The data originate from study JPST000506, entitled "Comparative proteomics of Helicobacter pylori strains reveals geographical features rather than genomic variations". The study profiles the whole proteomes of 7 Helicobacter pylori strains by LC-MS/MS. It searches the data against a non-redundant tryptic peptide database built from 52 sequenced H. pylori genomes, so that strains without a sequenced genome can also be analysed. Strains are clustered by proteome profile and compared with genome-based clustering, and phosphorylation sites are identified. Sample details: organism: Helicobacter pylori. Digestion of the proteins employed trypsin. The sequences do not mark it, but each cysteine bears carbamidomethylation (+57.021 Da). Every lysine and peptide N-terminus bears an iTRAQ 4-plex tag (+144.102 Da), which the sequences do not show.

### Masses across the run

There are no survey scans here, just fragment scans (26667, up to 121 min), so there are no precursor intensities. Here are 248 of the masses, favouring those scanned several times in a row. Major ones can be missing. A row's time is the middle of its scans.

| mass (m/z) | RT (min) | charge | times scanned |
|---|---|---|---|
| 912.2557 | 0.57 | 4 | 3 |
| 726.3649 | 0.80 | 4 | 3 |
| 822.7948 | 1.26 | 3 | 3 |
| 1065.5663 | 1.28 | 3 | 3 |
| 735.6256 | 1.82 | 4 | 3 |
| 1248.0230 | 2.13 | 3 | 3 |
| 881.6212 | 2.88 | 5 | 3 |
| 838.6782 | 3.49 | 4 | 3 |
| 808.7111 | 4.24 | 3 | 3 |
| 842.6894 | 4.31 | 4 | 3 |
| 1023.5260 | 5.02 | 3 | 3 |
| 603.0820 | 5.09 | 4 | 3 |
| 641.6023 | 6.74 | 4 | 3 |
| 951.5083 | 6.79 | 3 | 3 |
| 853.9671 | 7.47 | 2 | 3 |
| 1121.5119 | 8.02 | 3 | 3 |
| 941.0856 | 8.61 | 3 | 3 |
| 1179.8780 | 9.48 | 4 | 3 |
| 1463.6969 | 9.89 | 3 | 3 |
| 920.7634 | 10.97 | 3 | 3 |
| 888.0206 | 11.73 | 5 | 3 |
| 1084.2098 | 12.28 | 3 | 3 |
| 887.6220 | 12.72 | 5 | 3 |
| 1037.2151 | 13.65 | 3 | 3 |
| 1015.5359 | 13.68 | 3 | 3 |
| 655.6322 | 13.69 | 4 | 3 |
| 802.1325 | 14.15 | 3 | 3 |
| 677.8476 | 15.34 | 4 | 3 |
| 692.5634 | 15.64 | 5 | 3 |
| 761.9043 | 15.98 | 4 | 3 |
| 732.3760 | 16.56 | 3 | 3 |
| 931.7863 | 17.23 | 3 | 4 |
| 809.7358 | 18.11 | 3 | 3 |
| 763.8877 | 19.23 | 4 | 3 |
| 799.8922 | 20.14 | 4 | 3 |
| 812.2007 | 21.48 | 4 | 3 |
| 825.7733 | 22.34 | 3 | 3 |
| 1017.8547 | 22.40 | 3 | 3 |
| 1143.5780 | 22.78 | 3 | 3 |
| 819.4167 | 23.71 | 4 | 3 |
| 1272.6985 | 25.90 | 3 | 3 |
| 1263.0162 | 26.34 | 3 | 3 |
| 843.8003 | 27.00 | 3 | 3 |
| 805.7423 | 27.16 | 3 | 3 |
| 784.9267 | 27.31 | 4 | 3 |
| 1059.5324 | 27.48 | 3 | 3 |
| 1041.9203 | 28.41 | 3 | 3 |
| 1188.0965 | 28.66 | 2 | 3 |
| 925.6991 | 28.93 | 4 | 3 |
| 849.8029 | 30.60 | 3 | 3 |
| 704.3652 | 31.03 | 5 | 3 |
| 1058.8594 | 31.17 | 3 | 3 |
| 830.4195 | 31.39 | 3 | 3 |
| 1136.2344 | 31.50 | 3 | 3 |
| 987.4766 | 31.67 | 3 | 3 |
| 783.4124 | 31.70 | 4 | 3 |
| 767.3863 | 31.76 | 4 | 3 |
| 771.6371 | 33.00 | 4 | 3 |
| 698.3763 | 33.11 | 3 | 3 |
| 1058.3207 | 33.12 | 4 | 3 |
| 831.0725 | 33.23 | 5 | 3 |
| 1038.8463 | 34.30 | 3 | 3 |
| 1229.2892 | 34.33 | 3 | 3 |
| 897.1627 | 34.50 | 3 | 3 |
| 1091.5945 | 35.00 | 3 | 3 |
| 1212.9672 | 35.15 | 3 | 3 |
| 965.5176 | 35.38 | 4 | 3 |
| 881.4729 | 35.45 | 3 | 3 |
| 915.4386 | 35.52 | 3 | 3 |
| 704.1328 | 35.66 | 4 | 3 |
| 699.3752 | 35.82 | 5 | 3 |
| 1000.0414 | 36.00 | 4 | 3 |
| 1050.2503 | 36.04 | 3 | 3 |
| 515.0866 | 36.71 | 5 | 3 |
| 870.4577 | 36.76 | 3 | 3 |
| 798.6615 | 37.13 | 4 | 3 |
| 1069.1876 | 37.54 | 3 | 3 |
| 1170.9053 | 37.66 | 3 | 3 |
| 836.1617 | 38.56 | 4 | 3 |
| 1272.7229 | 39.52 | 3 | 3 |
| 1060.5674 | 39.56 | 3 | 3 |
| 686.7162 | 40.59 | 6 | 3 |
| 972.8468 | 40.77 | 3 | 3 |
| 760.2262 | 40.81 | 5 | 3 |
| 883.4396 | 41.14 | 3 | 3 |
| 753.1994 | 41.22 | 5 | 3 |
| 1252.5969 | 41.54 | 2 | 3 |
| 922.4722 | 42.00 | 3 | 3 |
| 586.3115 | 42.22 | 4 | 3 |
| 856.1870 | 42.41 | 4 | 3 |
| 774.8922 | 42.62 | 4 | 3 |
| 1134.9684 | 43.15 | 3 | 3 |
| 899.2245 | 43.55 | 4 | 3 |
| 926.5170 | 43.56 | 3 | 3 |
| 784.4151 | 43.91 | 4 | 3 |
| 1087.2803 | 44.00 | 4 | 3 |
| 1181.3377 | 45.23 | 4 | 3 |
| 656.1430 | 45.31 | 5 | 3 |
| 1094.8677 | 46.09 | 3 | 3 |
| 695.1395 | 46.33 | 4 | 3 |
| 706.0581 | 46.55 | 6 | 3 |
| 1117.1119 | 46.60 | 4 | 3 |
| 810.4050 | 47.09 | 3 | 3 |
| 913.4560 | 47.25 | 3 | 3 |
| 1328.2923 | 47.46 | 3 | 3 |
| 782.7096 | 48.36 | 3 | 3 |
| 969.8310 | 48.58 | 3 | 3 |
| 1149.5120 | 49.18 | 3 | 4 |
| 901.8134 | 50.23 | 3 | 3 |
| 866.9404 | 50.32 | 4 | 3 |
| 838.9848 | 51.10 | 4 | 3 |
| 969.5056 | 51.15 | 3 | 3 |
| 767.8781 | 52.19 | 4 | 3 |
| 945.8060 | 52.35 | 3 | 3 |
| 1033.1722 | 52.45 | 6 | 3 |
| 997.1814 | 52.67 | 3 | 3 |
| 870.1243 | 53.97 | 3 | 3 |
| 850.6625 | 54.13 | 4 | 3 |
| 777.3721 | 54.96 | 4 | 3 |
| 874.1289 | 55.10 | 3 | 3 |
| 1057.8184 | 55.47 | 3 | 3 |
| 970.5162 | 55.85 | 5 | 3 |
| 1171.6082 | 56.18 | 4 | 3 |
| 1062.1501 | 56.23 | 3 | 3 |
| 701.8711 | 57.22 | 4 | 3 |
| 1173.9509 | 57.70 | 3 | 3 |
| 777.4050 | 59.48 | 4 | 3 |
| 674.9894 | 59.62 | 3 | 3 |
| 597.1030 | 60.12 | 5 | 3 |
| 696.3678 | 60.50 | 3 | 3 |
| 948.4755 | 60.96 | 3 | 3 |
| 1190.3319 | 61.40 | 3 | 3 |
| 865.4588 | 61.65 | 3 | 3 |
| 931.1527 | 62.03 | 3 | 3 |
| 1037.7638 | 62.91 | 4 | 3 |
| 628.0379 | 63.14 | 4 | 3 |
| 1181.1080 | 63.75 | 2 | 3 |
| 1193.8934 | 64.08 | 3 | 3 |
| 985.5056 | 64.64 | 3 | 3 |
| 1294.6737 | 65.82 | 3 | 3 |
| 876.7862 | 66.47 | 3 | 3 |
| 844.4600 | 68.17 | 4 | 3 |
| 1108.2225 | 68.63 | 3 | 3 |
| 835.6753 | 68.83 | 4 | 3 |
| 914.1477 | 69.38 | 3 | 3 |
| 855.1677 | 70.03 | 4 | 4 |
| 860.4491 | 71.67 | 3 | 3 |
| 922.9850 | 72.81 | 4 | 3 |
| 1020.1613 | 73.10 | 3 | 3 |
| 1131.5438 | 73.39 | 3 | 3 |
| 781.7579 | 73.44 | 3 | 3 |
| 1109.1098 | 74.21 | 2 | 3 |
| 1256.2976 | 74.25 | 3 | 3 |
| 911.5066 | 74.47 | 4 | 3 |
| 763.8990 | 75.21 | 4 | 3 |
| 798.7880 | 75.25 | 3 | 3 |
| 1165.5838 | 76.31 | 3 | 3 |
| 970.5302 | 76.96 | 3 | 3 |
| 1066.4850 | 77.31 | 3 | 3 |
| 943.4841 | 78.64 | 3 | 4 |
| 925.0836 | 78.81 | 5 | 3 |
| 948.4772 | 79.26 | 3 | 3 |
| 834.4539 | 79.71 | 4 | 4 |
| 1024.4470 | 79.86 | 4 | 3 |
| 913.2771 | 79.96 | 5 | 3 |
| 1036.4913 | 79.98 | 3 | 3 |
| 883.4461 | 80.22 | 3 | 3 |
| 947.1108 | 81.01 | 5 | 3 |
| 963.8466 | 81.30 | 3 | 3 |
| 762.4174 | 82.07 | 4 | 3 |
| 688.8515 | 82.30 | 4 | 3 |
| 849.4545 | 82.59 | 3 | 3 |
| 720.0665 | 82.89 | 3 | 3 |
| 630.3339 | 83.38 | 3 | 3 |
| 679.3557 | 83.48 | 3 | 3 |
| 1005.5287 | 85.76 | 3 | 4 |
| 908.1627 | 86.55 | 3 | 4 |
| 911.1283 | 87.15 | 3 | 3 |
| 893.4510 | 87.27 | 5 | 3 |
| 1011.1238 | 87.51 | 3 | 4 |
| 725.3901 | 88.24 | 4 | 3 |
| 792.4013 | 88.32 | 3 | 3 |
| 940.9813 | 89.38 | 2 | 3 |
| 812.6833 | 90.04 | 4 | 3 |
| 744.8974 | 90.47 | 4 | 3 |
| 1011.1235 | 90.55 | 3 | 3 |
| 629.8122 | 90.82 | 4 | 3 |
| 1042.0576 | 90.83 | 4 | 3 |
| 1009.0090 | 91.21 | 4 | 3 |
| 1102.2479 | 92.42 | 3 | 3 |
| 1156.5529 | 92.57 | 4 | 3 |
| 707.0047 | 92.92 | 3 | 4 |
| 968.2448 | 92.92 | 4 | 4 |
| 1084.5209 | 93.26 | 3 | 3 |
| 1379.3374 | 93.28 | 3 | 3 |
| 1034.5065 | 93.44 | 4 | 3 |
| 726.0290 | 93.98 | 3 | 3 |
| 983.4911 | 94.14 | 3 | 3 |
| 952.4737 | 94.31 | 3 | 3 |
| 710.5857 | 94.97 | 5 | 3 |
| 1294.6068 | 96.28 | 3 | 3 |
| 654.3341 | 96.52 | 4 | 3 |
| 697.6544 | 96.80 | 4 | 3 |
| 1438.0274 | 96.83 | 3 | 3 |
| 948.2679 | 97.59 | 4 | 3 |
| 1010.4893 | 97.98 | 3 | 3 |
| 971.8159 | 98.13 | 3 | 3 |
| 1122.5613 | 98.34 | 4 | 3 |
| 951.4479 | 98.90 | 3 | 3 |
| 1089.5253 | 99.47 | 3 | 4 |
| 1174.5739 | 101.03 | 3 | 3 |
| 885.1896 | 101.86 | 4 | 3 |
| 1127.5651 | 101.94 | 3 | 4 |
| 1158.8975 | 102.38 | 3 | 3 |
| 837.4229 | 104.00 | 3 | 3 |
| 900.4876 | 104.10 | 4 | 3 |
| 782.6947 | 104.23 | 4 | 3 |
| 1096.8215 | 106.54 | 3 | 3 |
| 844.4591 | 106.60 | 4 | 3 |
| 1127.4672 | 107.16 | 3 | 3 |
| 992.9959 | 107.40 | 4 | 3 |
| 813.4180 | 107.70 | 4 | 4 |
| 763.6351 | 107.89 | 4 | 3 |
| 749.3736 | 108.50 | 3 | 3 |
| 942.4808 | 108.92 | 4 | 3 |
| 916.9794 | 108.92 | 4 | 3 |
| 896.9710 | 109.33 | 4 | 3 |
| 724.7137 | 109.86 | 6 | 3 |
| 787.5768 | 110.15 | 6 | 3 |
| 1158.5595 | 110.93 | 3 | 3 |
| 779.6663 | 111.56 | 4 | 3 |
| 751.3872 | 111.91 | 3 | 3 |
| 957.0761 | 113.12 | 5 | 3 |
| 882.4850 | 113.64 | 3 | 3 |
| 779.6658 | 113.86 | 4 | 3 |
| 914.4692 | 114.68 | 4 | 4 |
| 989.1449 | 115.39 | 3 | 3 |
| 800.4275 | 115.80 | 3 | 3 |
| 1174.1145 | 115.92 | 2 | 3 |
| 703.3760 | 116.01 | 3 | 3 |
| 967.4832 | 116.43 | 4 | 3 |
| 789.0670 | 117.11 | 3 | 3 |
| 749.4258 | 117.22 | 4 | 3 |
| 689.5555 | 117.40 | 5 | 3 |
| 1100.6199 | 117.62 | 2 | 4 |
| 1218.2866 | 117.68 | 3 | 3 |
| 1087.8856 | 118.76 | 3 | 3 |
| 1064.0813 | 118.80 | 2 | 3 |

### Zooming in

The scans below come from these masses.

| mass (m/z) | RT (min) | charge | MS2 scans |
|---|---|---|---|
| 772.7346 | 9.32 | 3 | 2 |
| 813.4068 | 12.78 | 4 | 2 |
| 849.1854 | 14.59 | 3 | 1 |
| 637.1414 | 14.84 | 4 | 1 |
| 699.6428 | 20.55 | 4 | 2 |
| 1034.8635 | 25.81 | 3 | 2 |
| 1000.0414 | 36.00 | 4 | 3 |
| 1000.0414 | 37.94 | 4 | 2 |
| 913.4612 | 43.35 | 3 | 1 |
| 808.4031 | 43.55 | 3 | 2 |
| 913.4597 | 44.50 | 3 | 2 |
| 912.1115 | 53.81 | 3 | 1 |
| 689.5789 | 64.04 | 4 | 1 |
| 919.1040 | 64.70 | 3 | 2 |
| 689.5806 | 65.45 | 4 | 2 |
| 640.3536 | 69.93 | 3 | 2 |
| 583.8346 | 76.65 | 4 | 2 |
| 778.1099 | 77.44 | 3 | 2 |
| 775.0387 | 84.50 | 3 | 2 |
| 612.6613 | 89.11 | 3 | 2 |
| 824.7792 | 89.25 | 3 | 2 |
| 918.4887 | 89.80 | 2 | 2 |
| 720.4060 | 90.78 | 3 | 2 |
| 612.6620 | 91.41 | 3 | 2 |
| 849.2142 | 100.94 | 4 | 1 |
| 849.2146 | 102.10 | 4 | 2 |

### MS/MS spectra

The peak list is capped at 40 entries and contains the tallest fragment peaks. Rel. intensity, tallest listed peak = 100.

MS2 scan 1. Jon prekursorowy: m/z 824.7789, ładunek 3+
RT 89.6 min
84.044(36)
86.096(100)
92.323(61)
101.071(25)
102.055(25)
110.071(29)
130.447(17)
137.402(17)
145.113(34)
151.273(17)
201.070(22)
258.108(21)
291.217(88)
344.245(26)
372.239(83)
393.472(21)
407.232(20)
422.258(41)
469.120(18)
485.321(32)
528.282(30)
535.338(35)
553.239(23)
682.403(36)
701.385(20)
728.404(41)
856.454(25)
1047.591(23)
Marked peaks: y1 291.217; y2 422.258; y3 535.338; y4 682.403; y7 1047.591; b3 372.239; b4 485.321; b6 728.404; b7 856.454; a3 344.245; internal EQ 258.108; Imm-E-H2O 84.044; Imm-L/I 86.096; Imm-Q 101.071; Imm-E 102.055; Imm-H 110.071
Match: AGVLNEQQAQELIDHFIMK
Match confidence: secure
Runners-up: none

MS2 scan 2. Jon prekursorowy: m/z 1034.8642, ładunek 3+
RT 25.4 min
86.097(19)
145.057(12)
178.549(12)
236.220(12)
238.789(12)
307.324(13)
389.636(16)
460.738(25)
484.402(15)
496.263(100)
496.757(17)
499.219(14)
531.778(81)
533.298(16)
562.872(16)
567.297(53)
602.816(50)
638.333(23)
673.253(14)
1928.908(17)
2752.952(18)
Marked peaks: y5 533.298; Imm-L/I 86.097
Match: SGTISTSAAAAAAALEASNASSYLTSASSLAR
Match confidence: uncertain
Runners-up: none

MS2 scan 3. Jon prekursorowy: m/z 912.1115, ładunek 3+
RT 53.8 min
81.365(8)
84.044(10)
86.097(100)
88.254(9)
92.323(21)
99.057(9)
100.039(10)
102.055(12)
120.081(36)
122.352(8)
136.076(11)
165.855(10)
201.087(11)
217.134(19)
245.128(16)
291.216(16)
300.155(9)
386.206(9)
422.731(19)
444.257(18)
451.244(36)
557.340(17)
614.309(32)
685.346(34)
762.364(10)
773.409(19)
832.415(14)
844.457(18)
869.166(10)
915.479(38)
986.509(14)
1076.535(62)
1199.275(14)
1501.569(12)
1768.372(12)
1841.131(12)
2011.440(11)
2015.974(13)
Marked peaks: y1 291.216; y2 451.244; y3 614.309; y4 685.346; y5 832.415; y7 1076.535; b3 444.257; b4 557.340; b6 773.409; b7 844.457; b8 915.479; internal EA 201.087; internal PF-CO 217.134; internal PF 245.128; internal DIA 300.155; Imm-E-H2O 84.044; Imm-L/I 86.097; Imm-E 102.055; Imm-F 120.081; Imm-Y 136.076
Match: EGLLSEAAAEEDIADPFFAYCK
Match confidence: secure
Runners-up: none

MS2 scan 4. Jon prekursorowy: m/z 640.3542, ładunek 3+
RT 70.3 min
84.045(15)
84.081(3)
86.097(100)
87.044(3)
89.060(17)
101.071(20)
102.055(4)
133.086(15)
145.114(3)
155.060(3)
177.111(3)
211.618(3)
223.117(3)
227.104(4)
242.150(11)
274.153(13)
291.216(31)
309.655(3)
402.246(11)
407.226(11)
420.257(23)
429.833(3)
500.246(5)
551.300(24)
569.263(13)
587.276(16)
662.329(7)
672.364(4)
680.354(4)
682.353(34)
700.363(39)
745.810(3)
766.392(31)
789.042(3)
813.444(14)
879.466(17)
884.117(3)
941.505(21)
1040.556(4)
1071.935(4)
Marked peaks: y1 291.216; y2 420.257; y3 551.300; y5 766.392; y6 879.466; b1 274.153; b3 500.246; b4 587.276; b5 700.363; b6 813.444; b7 941.505; b8 1040.556; y2-H2O 402.246; y4-NH3 662.329; b4-H2O 569.263; b5-H2O 682.353; a5 672.364; internal PE 227.104; internal LQ 242.150; Imm-E-H2O 84.045; Imm-L/I 86.097; Imm-Q 101.071; Imm-E 102.055
Match: EPESILQVLSQMEK
Match confidence: secure
Runners-up: none

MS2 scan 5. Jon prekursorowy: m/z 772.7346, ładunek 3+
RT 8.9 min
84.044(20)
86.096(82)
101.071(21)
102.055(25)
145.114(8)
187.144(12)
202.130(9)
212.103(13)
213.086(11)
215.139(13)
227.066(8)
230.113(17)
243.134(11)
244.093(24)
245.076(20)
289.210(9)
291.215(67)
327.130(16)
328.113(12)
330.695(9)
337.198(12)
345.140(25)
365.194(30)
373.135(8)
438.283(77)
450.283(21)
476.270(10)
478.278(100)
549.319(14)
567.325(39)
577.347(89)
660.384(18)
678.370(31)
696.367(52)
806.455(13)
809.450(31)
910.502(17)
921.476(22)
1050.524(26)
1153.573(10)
Marked peaks: y1 291.215; y2 438.283; y3 567.325; y4 696.367; y5 809.450; y6 910.502; y8 1153.573; b1 202.130; b2 365.194; b3 478.278; b4 577.347; b6 806.455; b7 921.476; b8 1050.524; y3-H2O 549.319; b5-H2O 660.384; a2 337.198; a3 450.283; internal TL-CO 187.144; internal TQ-H2O 212.103; internal TL 215.139; internal DE-H2O 227.066; internal TQ 230.113; internal EL 243.134; internal QD 244.093; internal DE 245.076; internal TQD-H2O 327.130; internal TQD 345.140; internal QDE 373.135; Imm-E-H2O 84.044; Imm-L/I 86.096; Imm-Q 101.071; Imm-E 102.055
Match: GYLVTQDELDQTLEEFK
Match confidence: secure
Runners-up: none

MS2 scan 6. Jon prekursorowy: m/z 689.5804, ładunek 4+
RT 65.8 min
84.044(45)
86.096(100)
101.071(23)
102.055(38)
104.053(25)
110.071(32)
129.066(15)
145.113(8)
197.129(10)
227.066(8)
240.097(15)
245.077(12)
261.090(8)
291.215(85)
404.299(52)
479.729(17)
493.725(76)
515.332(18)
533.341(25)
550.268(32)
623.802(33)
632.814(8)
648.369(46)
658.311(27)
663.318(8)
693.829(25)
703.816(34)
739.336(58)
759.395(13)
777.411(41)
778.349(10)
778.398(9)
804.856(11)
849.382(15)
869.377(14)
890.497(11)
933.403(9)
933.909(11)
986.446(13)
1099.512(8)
Marked peaks: y1 291.215; y2 404.299; y3 533.341; y4 648.369; y5 777.411; y6 890.497; b4 663.318; b5 778.349; b6 849.382; b7 986.446; b7^2 493.725; b8^2 550.268; b9^2 623.802; b10^2 703.816; b11^2 739.336; b12^2 804.856; b13^2 869.377; b14^2 933.403; y3-H2O 515.332; y5-H2O 759.395; internal ED-H2O 227.066; internal ED 245.077; internal ME 261.090; Imm-E-H2O 84.044; Imm-L/I 86.096; Imm-Q 101.071; Imm-E 102.055; Imm-M 104.053; Imm-H 110.071; b14^2+i 933.909
Match: FQQDDAHIFCAMEQIEDEIK
Match confidence: secure
Runners-up: none

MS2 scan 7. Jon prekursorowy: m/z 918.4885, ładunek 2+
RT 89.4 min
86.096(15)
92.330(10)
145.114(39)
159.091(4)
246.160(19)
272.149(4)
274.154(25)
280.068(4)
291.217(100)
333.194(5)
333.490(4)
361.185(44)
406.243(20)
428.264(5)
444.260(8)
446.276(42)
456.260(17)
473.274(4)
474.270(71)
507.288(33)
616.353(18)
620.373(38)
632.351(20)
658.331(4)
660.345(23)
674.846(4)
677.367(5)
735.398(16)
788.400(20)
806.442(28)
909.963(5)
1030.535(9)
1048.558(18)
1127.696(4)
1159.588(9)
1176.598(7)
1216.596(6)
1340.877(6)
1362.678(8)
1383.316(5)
Marked peaks: y1 291.217; y2 406.243; y3 507.288; y4 620.373; y5 735.398; y6 806.442; y8 1048.558; y10 1362.678; b1 274.154; b2 361.185; b3 474.270; b4 660.345; b5 788.400; b7 1030.535; b9 1216.596; y9-NH3 1159.588; b3-H2O 456.260; a1 246.160; a2 333.194; a3 446.276; a4 632.351; p-NH3^2 909.963; Imm-L/I 86.096; Imm-W 159.091
Match: ESLWQELADITDK
Match confidence: secure
Runners-up: none

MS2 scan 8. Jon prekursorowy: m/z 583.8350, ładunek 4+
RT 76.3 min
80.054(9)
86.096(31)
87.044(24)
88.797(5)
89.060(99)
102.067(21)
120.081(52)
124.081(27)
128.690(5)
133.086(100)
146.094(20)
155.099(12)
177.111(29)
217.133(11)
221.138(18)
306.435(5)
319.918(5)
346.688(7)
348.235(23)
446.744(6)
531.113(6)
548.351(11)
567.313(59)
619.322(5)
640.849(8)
Marked peaks: y2 348.235; y4 548.351; b3^2 346.688; b5^2 446.744; b7^2 567.313; b8^2 640.849; Imm-L/I 86.096; Imm-F 120.081
Match: KCDISLQFFLPFSLGK
Match confidence: probable
Runners-up: none

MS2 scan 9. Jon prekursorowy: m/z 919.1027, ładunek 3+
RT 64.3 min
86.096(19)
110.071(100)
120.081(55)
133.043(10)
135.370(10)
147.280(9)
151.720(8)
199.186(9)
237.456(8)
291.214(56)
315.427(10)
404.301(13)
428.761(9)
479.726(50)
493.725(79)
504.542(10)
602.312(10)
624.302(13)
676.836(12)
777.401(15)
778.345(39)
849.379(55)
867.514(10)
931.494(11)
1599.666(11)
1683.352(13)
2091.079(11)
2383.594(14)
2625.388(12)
The same neutral mass as scan 6, in a different charge state, but 2 min earlier. The peaks in common include scan 6's b5, b6, b7^2, y1, y2 and y5.
Marked peaks: y1 291.214; y2 404.301; y5 777.401; b5 778.345; b6 849.379; b7^2 493.725; Imm-L/I 86.096; Imm-H 110.071; Imm-F 120.081; Imm-C(cam) 133.043
Match: FQQDDAHIFCAMEQIEDEIK
Match confidence: probable
Runners-up: none

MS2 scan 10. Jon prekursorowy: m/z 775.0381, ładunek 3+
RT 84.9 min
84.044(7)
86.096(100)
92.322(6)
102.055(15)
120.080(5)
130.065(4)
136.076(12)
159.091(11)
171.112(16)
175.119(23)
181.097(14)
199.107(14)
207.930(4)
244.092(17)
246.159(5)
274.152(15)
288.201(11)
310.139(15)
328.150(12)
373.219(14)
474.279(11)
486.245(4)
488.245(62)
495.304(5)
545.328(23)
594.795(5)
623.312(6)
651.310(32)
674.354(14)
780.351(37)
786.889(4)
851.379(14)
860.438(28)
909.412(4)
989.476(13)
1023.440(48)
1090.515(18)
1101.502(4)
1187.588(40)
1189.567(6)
Marked peaks: y1 175.119; y2 288.201; y3 474.279; y4 545.328; y5 674.354; y6 860.438; y7 989.476; y8 1090.515; y9 1187.588; b1 274.152; b2 373.219; b3 488.245; b4 651.310; b5 780.351; b6 851.379; b8 1023.440; y7-H2O^2 486.245; y15-H2O^2 909.412; a1 246.159; a4 623.312; internal PT-CO 171.112; internal PT-H2O 181.097; internal PT 199.107; internal AGD 244.092; internal PTE-H2O 310.139; internal PTE 328.150; Imm-E-H2O 84.044; Imm-L/I 86.096; Imm-E 102.055; Imm-Y 136.076; Imm-W 159.091
Match: EVDYEAGDIPTEWEAWIR
Match confidence: secure
Runners-up: none

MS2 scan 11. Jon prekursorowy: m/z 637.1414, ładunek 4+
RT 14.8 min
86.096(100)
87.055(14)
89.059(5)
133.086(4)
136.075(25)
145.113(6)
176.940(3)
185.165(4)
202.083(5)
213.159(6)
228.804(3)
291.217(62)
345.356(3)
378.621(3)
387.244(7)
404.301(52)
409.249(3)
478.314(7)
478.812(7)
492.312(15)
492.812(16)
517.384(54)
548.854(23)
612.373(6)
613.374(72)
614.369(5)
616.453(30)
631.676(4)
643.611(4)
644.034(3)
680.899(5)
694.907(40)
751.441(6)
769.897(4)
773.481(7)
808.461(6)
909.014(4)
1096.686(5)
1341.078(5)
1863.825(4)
Marked peaks: y1 291.217; y2 404.301; y3 517.384; y4 616.453; b4 773.481; b4^2 387.244; b6^2 492.312; b7 1096.686; b7^2 548.854; b8^2 613.374; b9^2 694.907; b10^2 751.441; b11^2 808.461; b13^2 909.014; internal IV-CO 185.165; internal NS 202.083; internal IV 213.159; Imm-L/I 86.096; Imm-N 87.055; Imm-Y 136.075; b6^2+i 492.812
Match: LNKEPIIEYLNSNIVLLK
Match confidence: secure
Runners-up: none

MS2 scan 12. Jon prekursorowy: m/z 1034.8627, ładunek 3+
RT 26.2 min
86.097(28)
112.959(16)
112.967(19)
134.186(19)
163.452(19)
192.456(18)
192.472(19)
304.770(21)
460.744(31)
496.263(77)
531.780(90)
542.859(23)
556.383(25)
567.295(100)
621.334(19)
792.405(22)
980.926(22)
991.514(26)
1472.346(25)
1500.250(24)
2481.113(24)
Marked peaks: b10 991.514; Imm-L/I 86.097
Match: SGTISTSAAAAAAALEASNASSYLTSASSLAR
Match confidence: uncertain
Runners-up: none

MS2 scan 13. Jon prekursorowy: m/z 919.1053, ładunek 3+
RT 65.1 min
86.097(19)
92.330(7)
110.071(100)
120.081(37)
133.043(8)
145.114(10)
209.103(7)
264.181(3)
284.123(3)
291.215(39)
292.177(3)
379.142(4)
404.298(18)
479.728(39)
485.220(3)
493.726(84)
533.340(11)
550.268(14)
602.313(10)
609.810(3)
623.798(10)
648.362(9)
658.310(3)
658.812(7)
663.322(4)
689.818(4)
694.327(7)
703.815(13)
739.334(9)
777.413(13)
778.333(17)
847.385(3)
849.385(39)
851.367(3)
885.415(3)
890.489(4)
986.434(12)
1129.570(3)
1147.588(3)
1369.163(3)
Same neutral mass as scan 6, at another charge. Recurring here: scan 6's b10^2, b11^2, y1, y2, y3, y4, y5 and y6.
Marked peaks: y1 291.215; y2 404.298; y3 533.340; y4 648.362; y5 777.413; y6 890.489; y8 1147.588; b1 292.177; b4 663.322; b6 849.385; b7 986.434; b7^2 493.726; b8^2 550.268; b9^2 623.798; b10^2 703.815; b11^2 739.334; y8-H2O 1129.570; b7-NH3^2 485.220; a1 264.181; internal AH 209.103; internal FCA 379.142; Imm-L/I 86.097; Imm-H 110.071; Imm-F 120.081; Imm-C(cam) 133.043
Match: FQQDDAHIFCAMEQIEDEIK
Match confidence: secure
Runners-up: none

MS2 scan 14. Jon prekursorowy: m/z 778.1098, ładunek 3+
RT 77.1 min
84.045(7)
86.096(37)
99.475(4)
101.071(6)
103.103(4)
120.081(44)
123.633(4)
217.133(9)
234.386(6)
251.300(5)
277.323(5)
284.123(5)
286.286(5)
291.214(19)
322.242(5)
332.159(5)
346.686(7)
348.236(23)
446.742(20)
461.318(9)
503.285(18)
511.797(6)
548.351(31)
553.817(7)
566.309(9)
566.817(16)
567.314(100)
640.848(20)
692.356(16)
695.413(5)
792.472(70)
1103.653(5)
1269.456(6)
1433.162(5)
The same neutral mass as scan 8, at another charge. Shared peaks include that scan's b3^2, b5^2, b7^2, b8^2, y2 and y4.
Marked peaks: y1 291.214; y2 348.236; y3 461.318; y4 548.351; y5 695.413; y6 792.472; b3 692.356; b3^2 346.686; b5^2 446.742; b6^2 503.285; b7^2 567.314; b8^2 640.848; internal PFS 332.159; Imm-Q-NH3 84.045; Imm-L/I 86.096; Imm-Q 101.071; Imm-F 120.081
Match: KCDISLQFFLPFSLGK
Match confidence: secure
Runners-up: none

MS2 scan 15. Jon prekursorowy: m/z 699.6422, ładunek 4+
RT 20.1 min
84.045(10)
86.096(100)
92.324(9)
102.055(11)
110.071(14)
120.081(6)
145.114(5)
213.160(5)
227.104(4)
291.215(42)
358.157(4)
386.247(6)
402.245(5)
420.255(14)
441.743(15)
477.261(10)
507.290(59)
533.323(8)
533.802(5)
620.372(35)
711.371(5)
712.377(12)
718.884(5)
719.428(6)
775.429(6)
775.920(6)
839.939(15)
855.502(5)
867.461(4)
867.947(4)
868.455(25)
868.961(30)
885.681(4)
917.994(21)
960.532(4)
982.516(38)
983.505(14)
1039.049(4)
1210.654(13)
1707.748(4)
Marked peaks: y1 291.215; y2 420.255; y3 507.290; y4 620.372; y5 719.428; b3 386.247; b4 533.323; b8 960.532; b10 1210.654; b12^2 718.884; b13^2 775.429; b14^2 839.939; b15^2 868.455; b16^2 917.994; b17^2 982.516; b18^2 1039.049; y2-H2O 402.245; internal IV 213.160; internal PE 227.104; Imm-E-H2O 84.045; Imm-L/I 86.096; Imm-E 102.055; Imm-H 110.071; Imm-F 120.081; b15^2+i 868.961
Match: AGLFLEGQIHPELEGVEIVISEK
Match confidence: secure
Runners-up: none

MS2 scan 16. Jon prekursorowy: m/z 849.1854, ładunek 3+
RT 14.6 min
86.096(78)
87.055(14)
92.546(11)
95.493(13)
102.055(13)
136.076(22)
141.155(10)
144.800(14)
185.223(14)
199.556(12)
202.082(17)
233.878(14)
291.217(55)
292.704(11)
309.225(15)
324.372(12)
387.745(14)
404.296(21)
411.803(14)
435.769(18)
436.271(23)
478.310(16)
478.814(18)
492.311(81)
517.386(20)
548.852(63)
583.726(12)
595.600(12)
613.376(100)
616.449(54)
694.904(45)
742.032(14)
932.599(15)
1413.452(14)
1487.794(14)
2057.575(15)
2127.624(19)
Same neutral mass as scan 11, in a different charge state and at about the same time. Recurring here: scan 11's b6^2, b7^2, b8^2, b9^2, y1, y2, y3 and y4.
Marked peaks: y1 291.217; y2 404.296; y3 517.386; y4 616.449; b5^2 435.769; b6^2 492.311; b7^2 548.852; b8^2 613.376; b9^2 694.904; internal NS 202.082; Imm-L/I 86.096; Imm-N 87.055; Imm-E 102.055; Imm-Y 136.076
Match: LNKEPIIEYLNSNIVLLK
Match confidence: secure
Runners-up: none

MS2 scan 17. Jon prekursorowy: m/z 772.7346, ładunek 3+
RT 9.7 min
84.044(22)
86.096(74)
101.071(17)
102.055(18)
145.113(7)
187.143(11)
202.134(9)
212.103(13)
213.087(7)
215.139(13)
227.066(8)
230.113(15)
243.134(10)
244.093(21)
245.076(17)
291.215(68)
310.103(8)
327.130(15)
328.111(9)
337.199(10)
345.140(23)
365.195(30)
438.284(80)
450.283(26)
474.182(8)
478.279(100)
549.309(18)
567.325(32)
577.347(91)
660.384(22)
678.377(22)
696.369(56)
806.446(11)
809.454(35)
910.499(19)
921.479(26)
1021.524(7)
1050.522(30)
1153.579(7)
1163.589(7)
Same precursor as scan 5. The peaks in common include that scan's b8, y1, y2, y3, y4, y5, y6 and y8.
Marked peaks: y1 291.215; y2 438.284; y3 567.325; y4 696.369; y5 809.454; y6 910.499; y8 1153.579; b1 202.134; b2 365.195; b3 478.279; b4 577.347; b6 806.446; b7 921.479; b8 1050.522; y3-H2O 549.309; y7-NH3 1021.524; b5-H2O 660.384; a2 337.199; a3 450.283; internal TL-CO 187.143; internal TQ-H2O 212.103; internal TL 215.139; internal DE-H2O 227.066; internal TQ 230.113; internal EL 243.134; internal QD 244.093; internal DE 245.076; internal TQD-H2O 327.130; internal TQD 345.140; internal TQDE 474.182; Imm-E-H2O 84.044; Imm-L/I 86.096; Imm-Q 101.071; Imm-E 102.055
Match: GYLVTQDELDQTLEEFK
Match confidence: secure
Runners-up: none

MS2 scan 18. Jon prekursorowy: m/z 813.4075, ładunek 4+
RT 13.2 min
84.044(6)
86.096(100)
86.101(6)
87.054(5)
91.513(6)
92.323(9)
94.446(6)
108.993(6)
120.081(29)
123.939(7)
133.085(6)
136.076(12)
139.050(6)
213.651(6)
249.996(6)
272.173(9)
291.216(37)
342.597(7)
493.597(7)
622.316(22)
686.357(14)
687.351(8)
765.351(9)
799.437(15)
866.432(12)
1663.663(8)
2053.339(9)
Marked peaks: y1 291.216; y4 622.316; y6 866.432; b5 686.357; b6 799.437; Imm-E-H2O 84.044; Imm-L/I 86.096; Imm-N 87.054; Imm-F 120.081
Match: QGENLILGFSIGGGIDQDPSQNPFSEDK
Match confidence: uncertain
Runners-up: none

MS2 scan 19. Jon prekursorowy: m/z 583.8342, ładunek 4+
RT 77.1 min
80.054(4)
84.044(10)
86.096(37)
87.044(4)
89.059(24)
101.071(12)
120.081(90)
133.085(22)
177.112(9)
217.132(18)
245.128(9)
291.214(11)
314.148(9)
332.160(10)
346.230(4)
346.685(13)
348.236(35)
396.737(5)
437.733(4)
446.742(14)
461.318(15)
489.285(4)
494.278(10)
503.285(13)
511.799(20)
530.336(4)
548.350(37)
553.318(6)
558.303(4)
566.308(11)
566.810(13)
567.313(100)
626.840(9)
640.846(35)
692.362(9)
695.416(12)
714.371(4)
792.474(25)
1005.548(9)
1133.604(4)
The same neutral mass as scan 14, in a different charge state and at about the same time. Recurring here: scan 14's b7^2, b8^2, y1, y2, y3, y4, y5 and y6.
Marked peaks: y1 291.214; y2 348.236; y3 461.318; y4 548.350; y5 695.416; y6 792.474; y6^2 396.737; b3 692.362; b3^2 346.685; b5^2 446.742; b6 1005.548; b6^2 503.285; b7 1133.604; b7^2 567.313; b8^2 640.846; b9^2 714.371; y4-H2O 530.336; b5-H2O^2 437.733; b6-H2O^2 494.278; b7-H2O^2 558.303; internal PF-CO 217.132; internal PF 245.128; internal PFS-H2O 314.148; internal PFS 332.160; Imm-Q-NH3 84.044; Imm-L/I 86.096; Imm-Q 101.071; Imm-F 120.081
Match: KCDISLQFFLPFSLGK
Match confidence: secure
Runners-up: none

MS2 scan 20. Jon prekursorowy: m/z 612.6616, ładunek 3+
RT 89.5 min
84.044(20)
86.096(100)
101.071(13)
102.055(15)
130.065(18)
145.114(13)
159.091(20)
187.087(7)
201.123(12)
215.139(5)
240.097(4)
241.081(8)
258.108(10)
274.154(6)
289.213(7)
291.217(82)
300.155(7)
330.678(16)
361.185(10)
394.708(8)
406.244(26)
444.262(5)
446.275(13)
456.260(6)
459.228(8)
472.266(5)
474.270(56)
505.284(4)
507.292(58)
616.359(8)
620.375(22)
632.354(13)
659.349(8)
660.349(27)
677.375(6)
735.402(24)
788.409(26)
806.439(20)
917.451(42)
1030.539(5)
The same neutral mass as scan 7, at another charge and at about the same time. Recurring here: scan 7's b5, b7, y1, y2, y3, y4, y5 and y6.
Marked peaks: y1 291.217; y2 406.244; y3 507.292; y4 620.375; y5 735.402; y6 806.439; b1 274.154; b2 361.185; b3 474.270; b4 660.349; b5 788.409; b6 917.451; b7 1030.539; b3-H2O 456.260; a3 446.275; a4 632.354; internal SL 201.123; internal IT 215.139; internal QE-H2O 240.097; internal QE 258.108; internal LAD 300.155; Imm-E-H2O 84.044; Imm-L/I 86.096; Imm-Q 101.071; Imm-E 102.055; Imm-W 159.091
Match: ESLWQELADITDK
Match confidence: secure
Runners-up: none

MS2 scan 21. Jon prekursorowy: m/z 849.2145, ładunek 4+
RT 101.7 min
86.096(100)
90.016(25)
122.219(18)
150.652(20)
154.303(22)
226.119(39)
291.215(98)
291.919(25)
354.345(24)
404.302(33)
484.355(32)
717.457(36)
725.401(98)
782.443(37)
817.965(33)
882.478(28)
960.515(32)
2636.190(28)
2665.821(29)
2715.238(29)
Marked peaks: y1 291.215; y2 404.302; y5 717.457; b3 484.355; b11^2 725.401; b16-NH3^2 960.515; internal PQ 226.119; Imm-L/I 86.096
Match: LLIPERDPLEEIAESSPQTAANSAAELLK
Match confidence: uncertain
Runners-up: none

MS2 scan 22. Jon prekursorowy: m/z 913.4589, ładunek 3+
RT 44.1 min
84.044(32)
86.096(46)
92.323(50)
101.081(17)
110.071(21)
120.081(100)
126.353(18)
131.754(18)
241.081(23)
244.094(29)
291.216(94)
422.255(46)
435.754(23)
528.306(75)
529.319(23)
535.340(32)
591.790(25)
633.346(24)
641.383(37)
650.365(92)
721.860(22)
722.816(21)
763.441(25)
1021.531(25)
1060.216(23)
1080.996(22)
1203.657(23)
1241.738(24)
Marked peaks: y1 291.216; y2 422.255; y3 535.340; y4 650.365; y5 763.441; y7 1021.531; b3 528.306; b4 641.383; b11^2 721.860; y4-NH3 633.346; b9-NH3^2 591.790; internal DQ 244.094; Imm-E-H2O 84.044; Imm-L/I 86.096; Imm-H 110.071; Imm-F 120.081
Match: FVHLLDQSDQDFQEELDLMK
Match confidence: probable
Runners-up: none

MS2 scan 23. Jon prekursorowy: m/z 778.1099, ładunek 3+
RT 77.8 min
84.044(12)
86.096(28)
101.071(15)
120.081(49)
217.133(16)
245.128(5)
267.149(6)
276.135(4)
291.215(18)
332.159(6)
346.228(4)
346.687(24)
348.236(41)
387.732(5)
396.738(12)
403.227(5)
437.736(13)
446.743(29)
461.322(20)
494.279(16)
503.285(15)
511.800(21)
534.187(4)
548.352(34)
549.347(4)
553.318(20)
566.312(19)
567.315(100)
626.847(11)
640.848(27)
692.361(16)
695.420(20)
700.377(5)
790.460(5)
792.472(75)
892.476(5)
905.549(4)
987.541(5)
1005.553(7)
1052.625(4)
The same neutral mass as scan 19, in a different charge state. Recurring here: that scan's b8^2, y1, y2, y3, y4, y5, y6 and y6^2.
Marked peaks: y1 291.215; y2 348.236; y3 461.322; y4 548.352; y5 695.420; y6 792.472; y6^2 396.738; y7 905.549; y8 1052.625; b3 692.361; b3^2 346.687; b4^2 403.227; b5 892.476; b5^2 446.743; b6^2 503.285; b7^2 567.315; b8^2 640.848; y6-H2O^2 387.732; b5-H2O^2 437.736; b6-H2O^2 494.279; internal PF-CO 217.133; internal PF 245.128; internal QF 276.135; internal PFS 332.159; Imm-Q-NH3 84.044; Imm-L/I 86.096; Imm-Q 101.071; Imm-F 120.081
Match: KCDISLQFFLPFSLGK
Match confidence: secure
Runners-up: none

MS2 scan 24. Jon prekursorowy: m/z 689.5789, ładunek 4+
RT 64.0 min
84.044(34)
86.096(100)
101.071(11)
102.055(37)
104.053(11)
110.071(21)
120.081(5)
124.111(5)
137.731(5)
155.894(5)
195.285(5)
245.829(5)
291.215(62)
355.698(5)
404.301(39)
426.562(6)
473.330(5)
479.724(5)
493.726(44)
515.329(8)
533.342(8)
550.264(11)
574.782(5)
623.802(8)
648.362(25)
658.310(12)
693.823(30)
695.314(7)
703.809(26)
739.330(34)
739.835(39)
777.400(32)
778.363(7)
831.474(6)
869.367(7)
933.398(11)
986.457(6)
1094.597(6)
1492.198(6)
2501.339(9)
Same neutral mass as scan 9, in a different charge state and at about the same time. The peaks in common include scan 9's b5, b7^2, y1, y2 and y5.
Marked peaks: y1 291.215; y2 404.301; y3 533.342; y4 648.362; y5 777.400; b5 778.363; b7 986.457; b7^2 493.726; b8^2 550.264; b9^2 623.802; b10^2 703.809; b11^2 739.330; b13^2 869.367; b14^2 933.398; y3-H2O 515.329; b10-NH3^2 695.314; Imm-E-H2O 84.044; Imm-L/I 86.096; Imm-Q 101.071; Imm-E 102.055; Imm-M 104.053; Imm-H 110.071; Imm-F 120.081; b11^2+i 739.835
Match: FQQDDAHIFCAMEQIEDEIK
Match confidence: secure
Runners-up: none

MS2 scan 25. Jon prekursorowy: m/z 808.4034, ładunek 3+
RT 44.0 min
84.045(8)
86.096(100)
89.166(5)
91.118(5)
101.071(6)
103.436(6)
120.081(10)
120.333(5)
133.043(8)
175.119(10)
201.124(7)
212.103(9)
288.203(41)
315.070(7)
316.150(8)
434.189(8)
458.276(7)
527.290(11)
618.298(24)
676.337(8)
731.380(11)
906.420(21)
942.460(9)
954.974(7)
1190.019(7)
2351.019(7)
Marked peaks: y1 175.119; y2 288.203; y5 676.337; y7 906.420; b3 458.276; b4 618.298; b5 731.380; b7-H2O 942.460; internal ISD 316.150; Imm-E-H2O 84.045; Imm-L/I 86.096; Imm-Q 101.071; Imm-C(cam) 133.043
Match: IAECLQTISDLETECLDLR
Match confidence: probable
Runners-up: none

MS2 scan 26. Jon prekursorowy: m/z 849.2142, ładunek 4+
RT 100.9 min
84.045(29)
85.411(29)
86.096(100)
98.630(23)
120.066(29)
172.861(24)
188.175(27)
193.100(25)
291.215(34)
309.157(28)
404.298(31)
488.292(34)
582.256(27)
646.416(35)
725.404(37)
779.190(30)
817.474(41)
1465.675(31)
Marked peaks: y1 291.215; y2 404.298; y4 646.416; b11^2 725.404; b13^2 817.474; Imm-E-H2O 84.045; Imm-L/I 86.096
Match: LLIPERDPLEEIAESSPQTAANSAAELLK
Match confidence: uncertain
Runners-up: none

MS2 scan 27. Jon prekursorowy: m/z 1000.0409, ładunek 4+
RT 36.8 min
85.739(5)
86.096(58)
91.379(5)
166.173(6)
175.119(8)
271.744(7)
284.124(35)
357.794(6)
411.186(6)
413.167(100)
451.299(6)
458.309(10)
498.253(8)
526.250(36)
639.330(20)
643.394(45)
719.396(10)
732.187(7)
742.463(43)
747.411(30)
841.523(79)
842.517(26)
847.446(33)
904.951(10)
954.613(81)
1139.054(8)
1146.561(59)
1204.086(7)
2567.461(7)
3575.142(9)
Marked peaks: y1 175.119; y15^2 747.411; y17^2 847.446; y18^2 904.951; y22^2 1146.561; b3 458.309; b5 643.394; b6 742.463; b7 841.523; b8 954.613; internal PGE 284.124; internal PGEE 413.167; internal PGEEL 526.250; internal PGEELL 639.330; Imm-L/I 86.096
Match: TVLGQVVLPGEELLLPEQEDAEGPGGAVERPLSLNAR
Match confidence: probable
Runners-up: none

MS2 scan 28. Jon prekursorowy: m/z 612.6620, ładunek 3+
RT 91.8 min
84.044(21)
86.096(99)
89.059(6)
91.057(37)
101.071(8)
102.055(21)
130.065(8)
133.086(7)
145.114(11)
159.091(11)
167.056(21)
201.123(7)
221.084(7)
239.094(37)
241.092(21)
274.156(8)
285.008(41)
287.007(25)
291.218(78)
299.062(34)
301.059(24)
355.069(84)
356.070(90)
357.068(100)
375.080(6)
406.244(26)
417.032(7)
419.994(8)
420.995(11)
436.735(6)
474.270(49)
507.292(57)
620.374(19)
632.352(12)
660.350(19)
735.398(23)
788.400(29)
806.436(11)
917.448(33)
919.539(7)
The same precursor as scan 20, but 2 min later. Shared peaks include that scan's b5, b6, y1, y2, y3, y4, y5 and y6.
Marked peaks: y1 291.218; y2 406.244; y3 507.292; y4 620.374; y5 735.398; y6 806.436; y7 919.539; b1 274.156; b3 474.270; b4 660.350; b5 788.400; b6 917.448; a4 632.352; internal SL 201.123; Imm-E-H2O 84.044; Imm-L/I 86.096; Imm-Q 101.071; Imm-E 102.055; Imm-W 159.091
Match: ESLWQELADITDK
Match confidence: secure
Runners-up: none

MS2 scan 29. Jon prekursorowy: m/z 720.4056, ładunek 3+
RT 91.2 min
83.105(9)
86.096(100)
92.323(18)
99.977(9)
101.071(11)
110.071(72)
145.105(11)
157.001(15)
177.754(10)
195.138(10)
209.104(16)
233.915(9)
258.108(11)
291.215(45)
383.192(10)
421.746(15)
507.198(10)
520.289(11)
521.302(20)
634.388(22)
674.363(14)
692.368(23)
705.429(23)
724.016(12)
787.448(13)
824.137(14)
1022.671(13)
Marked peaks: y1 291.215; y3 521.302; y4 634.388; y5 705.429; y6^2 421.746; b3 520.289; b5 692.368; b5-H2O 674.363; b6-H2O 787.448; internal AH 209.104; internal QE 258.108; Imm-L/I 86.096; Imm-Q 101.071; Imm-H 110.071
Match: VEFATLQEALAHALTEK
Match confidence: probable
Runners-up: none

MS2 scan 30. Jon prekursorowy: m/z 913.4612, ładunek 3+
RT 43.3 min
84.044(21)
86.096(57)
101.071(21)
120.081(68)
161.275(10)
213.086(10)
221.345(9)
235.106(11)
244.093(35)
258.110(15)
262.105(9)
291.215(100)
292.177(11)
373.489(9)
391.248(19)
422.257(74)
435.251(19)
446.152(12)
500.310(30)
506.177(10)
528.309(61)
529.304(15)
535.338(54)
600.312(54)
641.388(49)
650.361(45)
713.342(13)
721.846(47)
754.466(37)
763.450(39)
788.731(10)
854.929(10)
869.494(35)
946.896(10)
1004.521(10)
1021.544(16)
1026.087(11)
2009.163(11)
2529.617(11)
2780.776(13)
Same precursor as scan 22. Recurring here: scan 22's b4, b11^2, y1, y2, y3, y4, y5 and y7.
Marked peaks: y1 291.215; y2 422.257; y3 535.338; y4 650.361; y5 763.450; y7 1021.544; b1 292.177; b2 391.248; b3 528.309; b4 641.388; b5 754.466; b6 869.494; b6^2 435.251; b9^2 600.312; b11^2 721.846; y7-NH3 1004.521; b11-NH3^2 713.342; a3 500.310; internal DQ 244.093; internal QE 258.110; internal DQSD 446.152; Imm-E-H2O 84.044; Imm-L/I 86.096; Imm-Q 101.071; Imm-F 120.081
Match: FVHLLDQSDQDFQEELDLMK
Match confidence: secure
Runners-up: none

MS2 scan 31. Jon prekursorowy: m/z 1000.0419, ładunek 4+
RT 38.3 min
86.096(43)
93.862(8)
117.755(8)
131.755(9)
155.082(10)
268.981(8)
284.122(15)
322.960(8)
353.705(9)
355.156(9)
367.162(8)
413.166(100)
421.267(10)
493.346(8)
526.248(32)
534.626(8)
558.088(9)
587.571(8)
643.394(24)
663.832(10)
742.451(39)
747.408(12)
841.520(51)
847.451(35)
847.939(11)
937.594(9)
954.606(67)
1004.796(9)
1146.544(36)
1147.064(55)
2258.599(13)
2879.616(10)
The same precursor as scan 27, but 2 min later. Recurring here: scan 27's b5, b6, b7, b8, y15^2, y17^2 and y22^2.
Marked peaks: y15^2 747.408; y17^2 847.451; y22^2 1146.544; b5 643.394; b6 742.451; b7 841.520; b8 954.606; b8-NH3 937.594; internal PG 155.082; internal PGE 284.122; internal PEQ 355.156; internal PGEE 413.166; internal PGEEL 526.248; Imm-L/I 86.096
Match: TVLGQVVLPGEELLLPEQEDAEGPGGAVERPLSLNAR
Match confidence: uncertain
Runners-up: none

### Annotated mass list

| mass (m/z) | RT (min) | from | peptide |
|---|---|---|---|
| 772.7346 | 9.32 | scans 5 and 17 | GYLVTQDELDQTLEEFK |
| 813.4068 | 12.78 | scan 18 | QGENLILGFSIGGGIDQDPSQNPFSEDK (uncertain) |
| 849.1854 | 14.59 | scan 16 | LNKEPIIEYLNSNIVLLK |
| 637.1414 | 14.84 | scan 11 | LNKEPIIEYLNSNIVLLK |
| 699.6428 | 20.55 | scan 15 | AGLFLEGQIHPELEGVEIVISEK |
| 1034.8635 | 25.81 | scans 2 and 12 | SGTISTSAAAAAAALEASNASSYLTSASSLAR (uncertain) |
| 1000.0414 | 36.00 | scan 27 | TVLGQVVLPGEELLLPEQEDAEGPGGAVERPLSLNAR |
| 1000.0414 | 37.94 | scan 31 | TVLGQVVLPGEELLLPEQEDAEGPGGAVERPLSLNAR (uncertain) |
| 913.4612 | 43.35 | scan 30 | FVHLLDQSDQDFQEELDLMK |
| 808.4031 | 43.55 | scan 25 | IAECLQTISDLETECLDLR |
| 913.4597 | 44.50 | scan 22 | FVHLLDQSDQDFQEELDLMK |
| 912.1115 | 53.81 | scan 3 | EGLLSEAAAEEDIADPFFAYCK |
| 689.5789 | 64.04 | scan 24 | FQQDDAHIFCAMEQIEDEIK |
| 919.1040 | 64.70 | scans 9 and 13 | FQQDDAHIFCAMEQIEDEIK |
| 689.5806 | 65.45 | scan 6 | FQQDDAHIFCAMEQIEDEIK |
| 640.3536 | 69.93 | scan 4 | EPESILQVLSQMEK |
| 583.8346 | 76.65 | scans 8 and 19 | KCDISLQFFLPFSLGK |
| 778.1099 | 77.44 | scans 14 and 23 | KCDISLQFFLPFSLGK |
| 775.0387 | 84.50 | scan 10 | EVDYEAGDIPTEWEAWIR |
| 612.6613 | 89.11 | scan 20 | ESLWQELADITDK |
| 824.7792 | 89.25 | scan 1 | AGVLNEQQAQELIDHFIMK |
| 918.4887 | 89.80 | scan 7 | ESLWQELADITDK |
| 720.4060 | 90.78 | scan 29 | VEFATLQEALAHALTEK |
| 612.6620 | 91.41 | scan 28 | ESLWQELADITDK |
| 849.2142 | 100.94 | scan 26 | LLIPERDPLEEIAESSPQTAANSAAELLK (uncertain) |
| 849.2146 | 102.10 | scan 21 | LLIPERDPLEEIAESSPQTAANSAAELLK (uncertain) |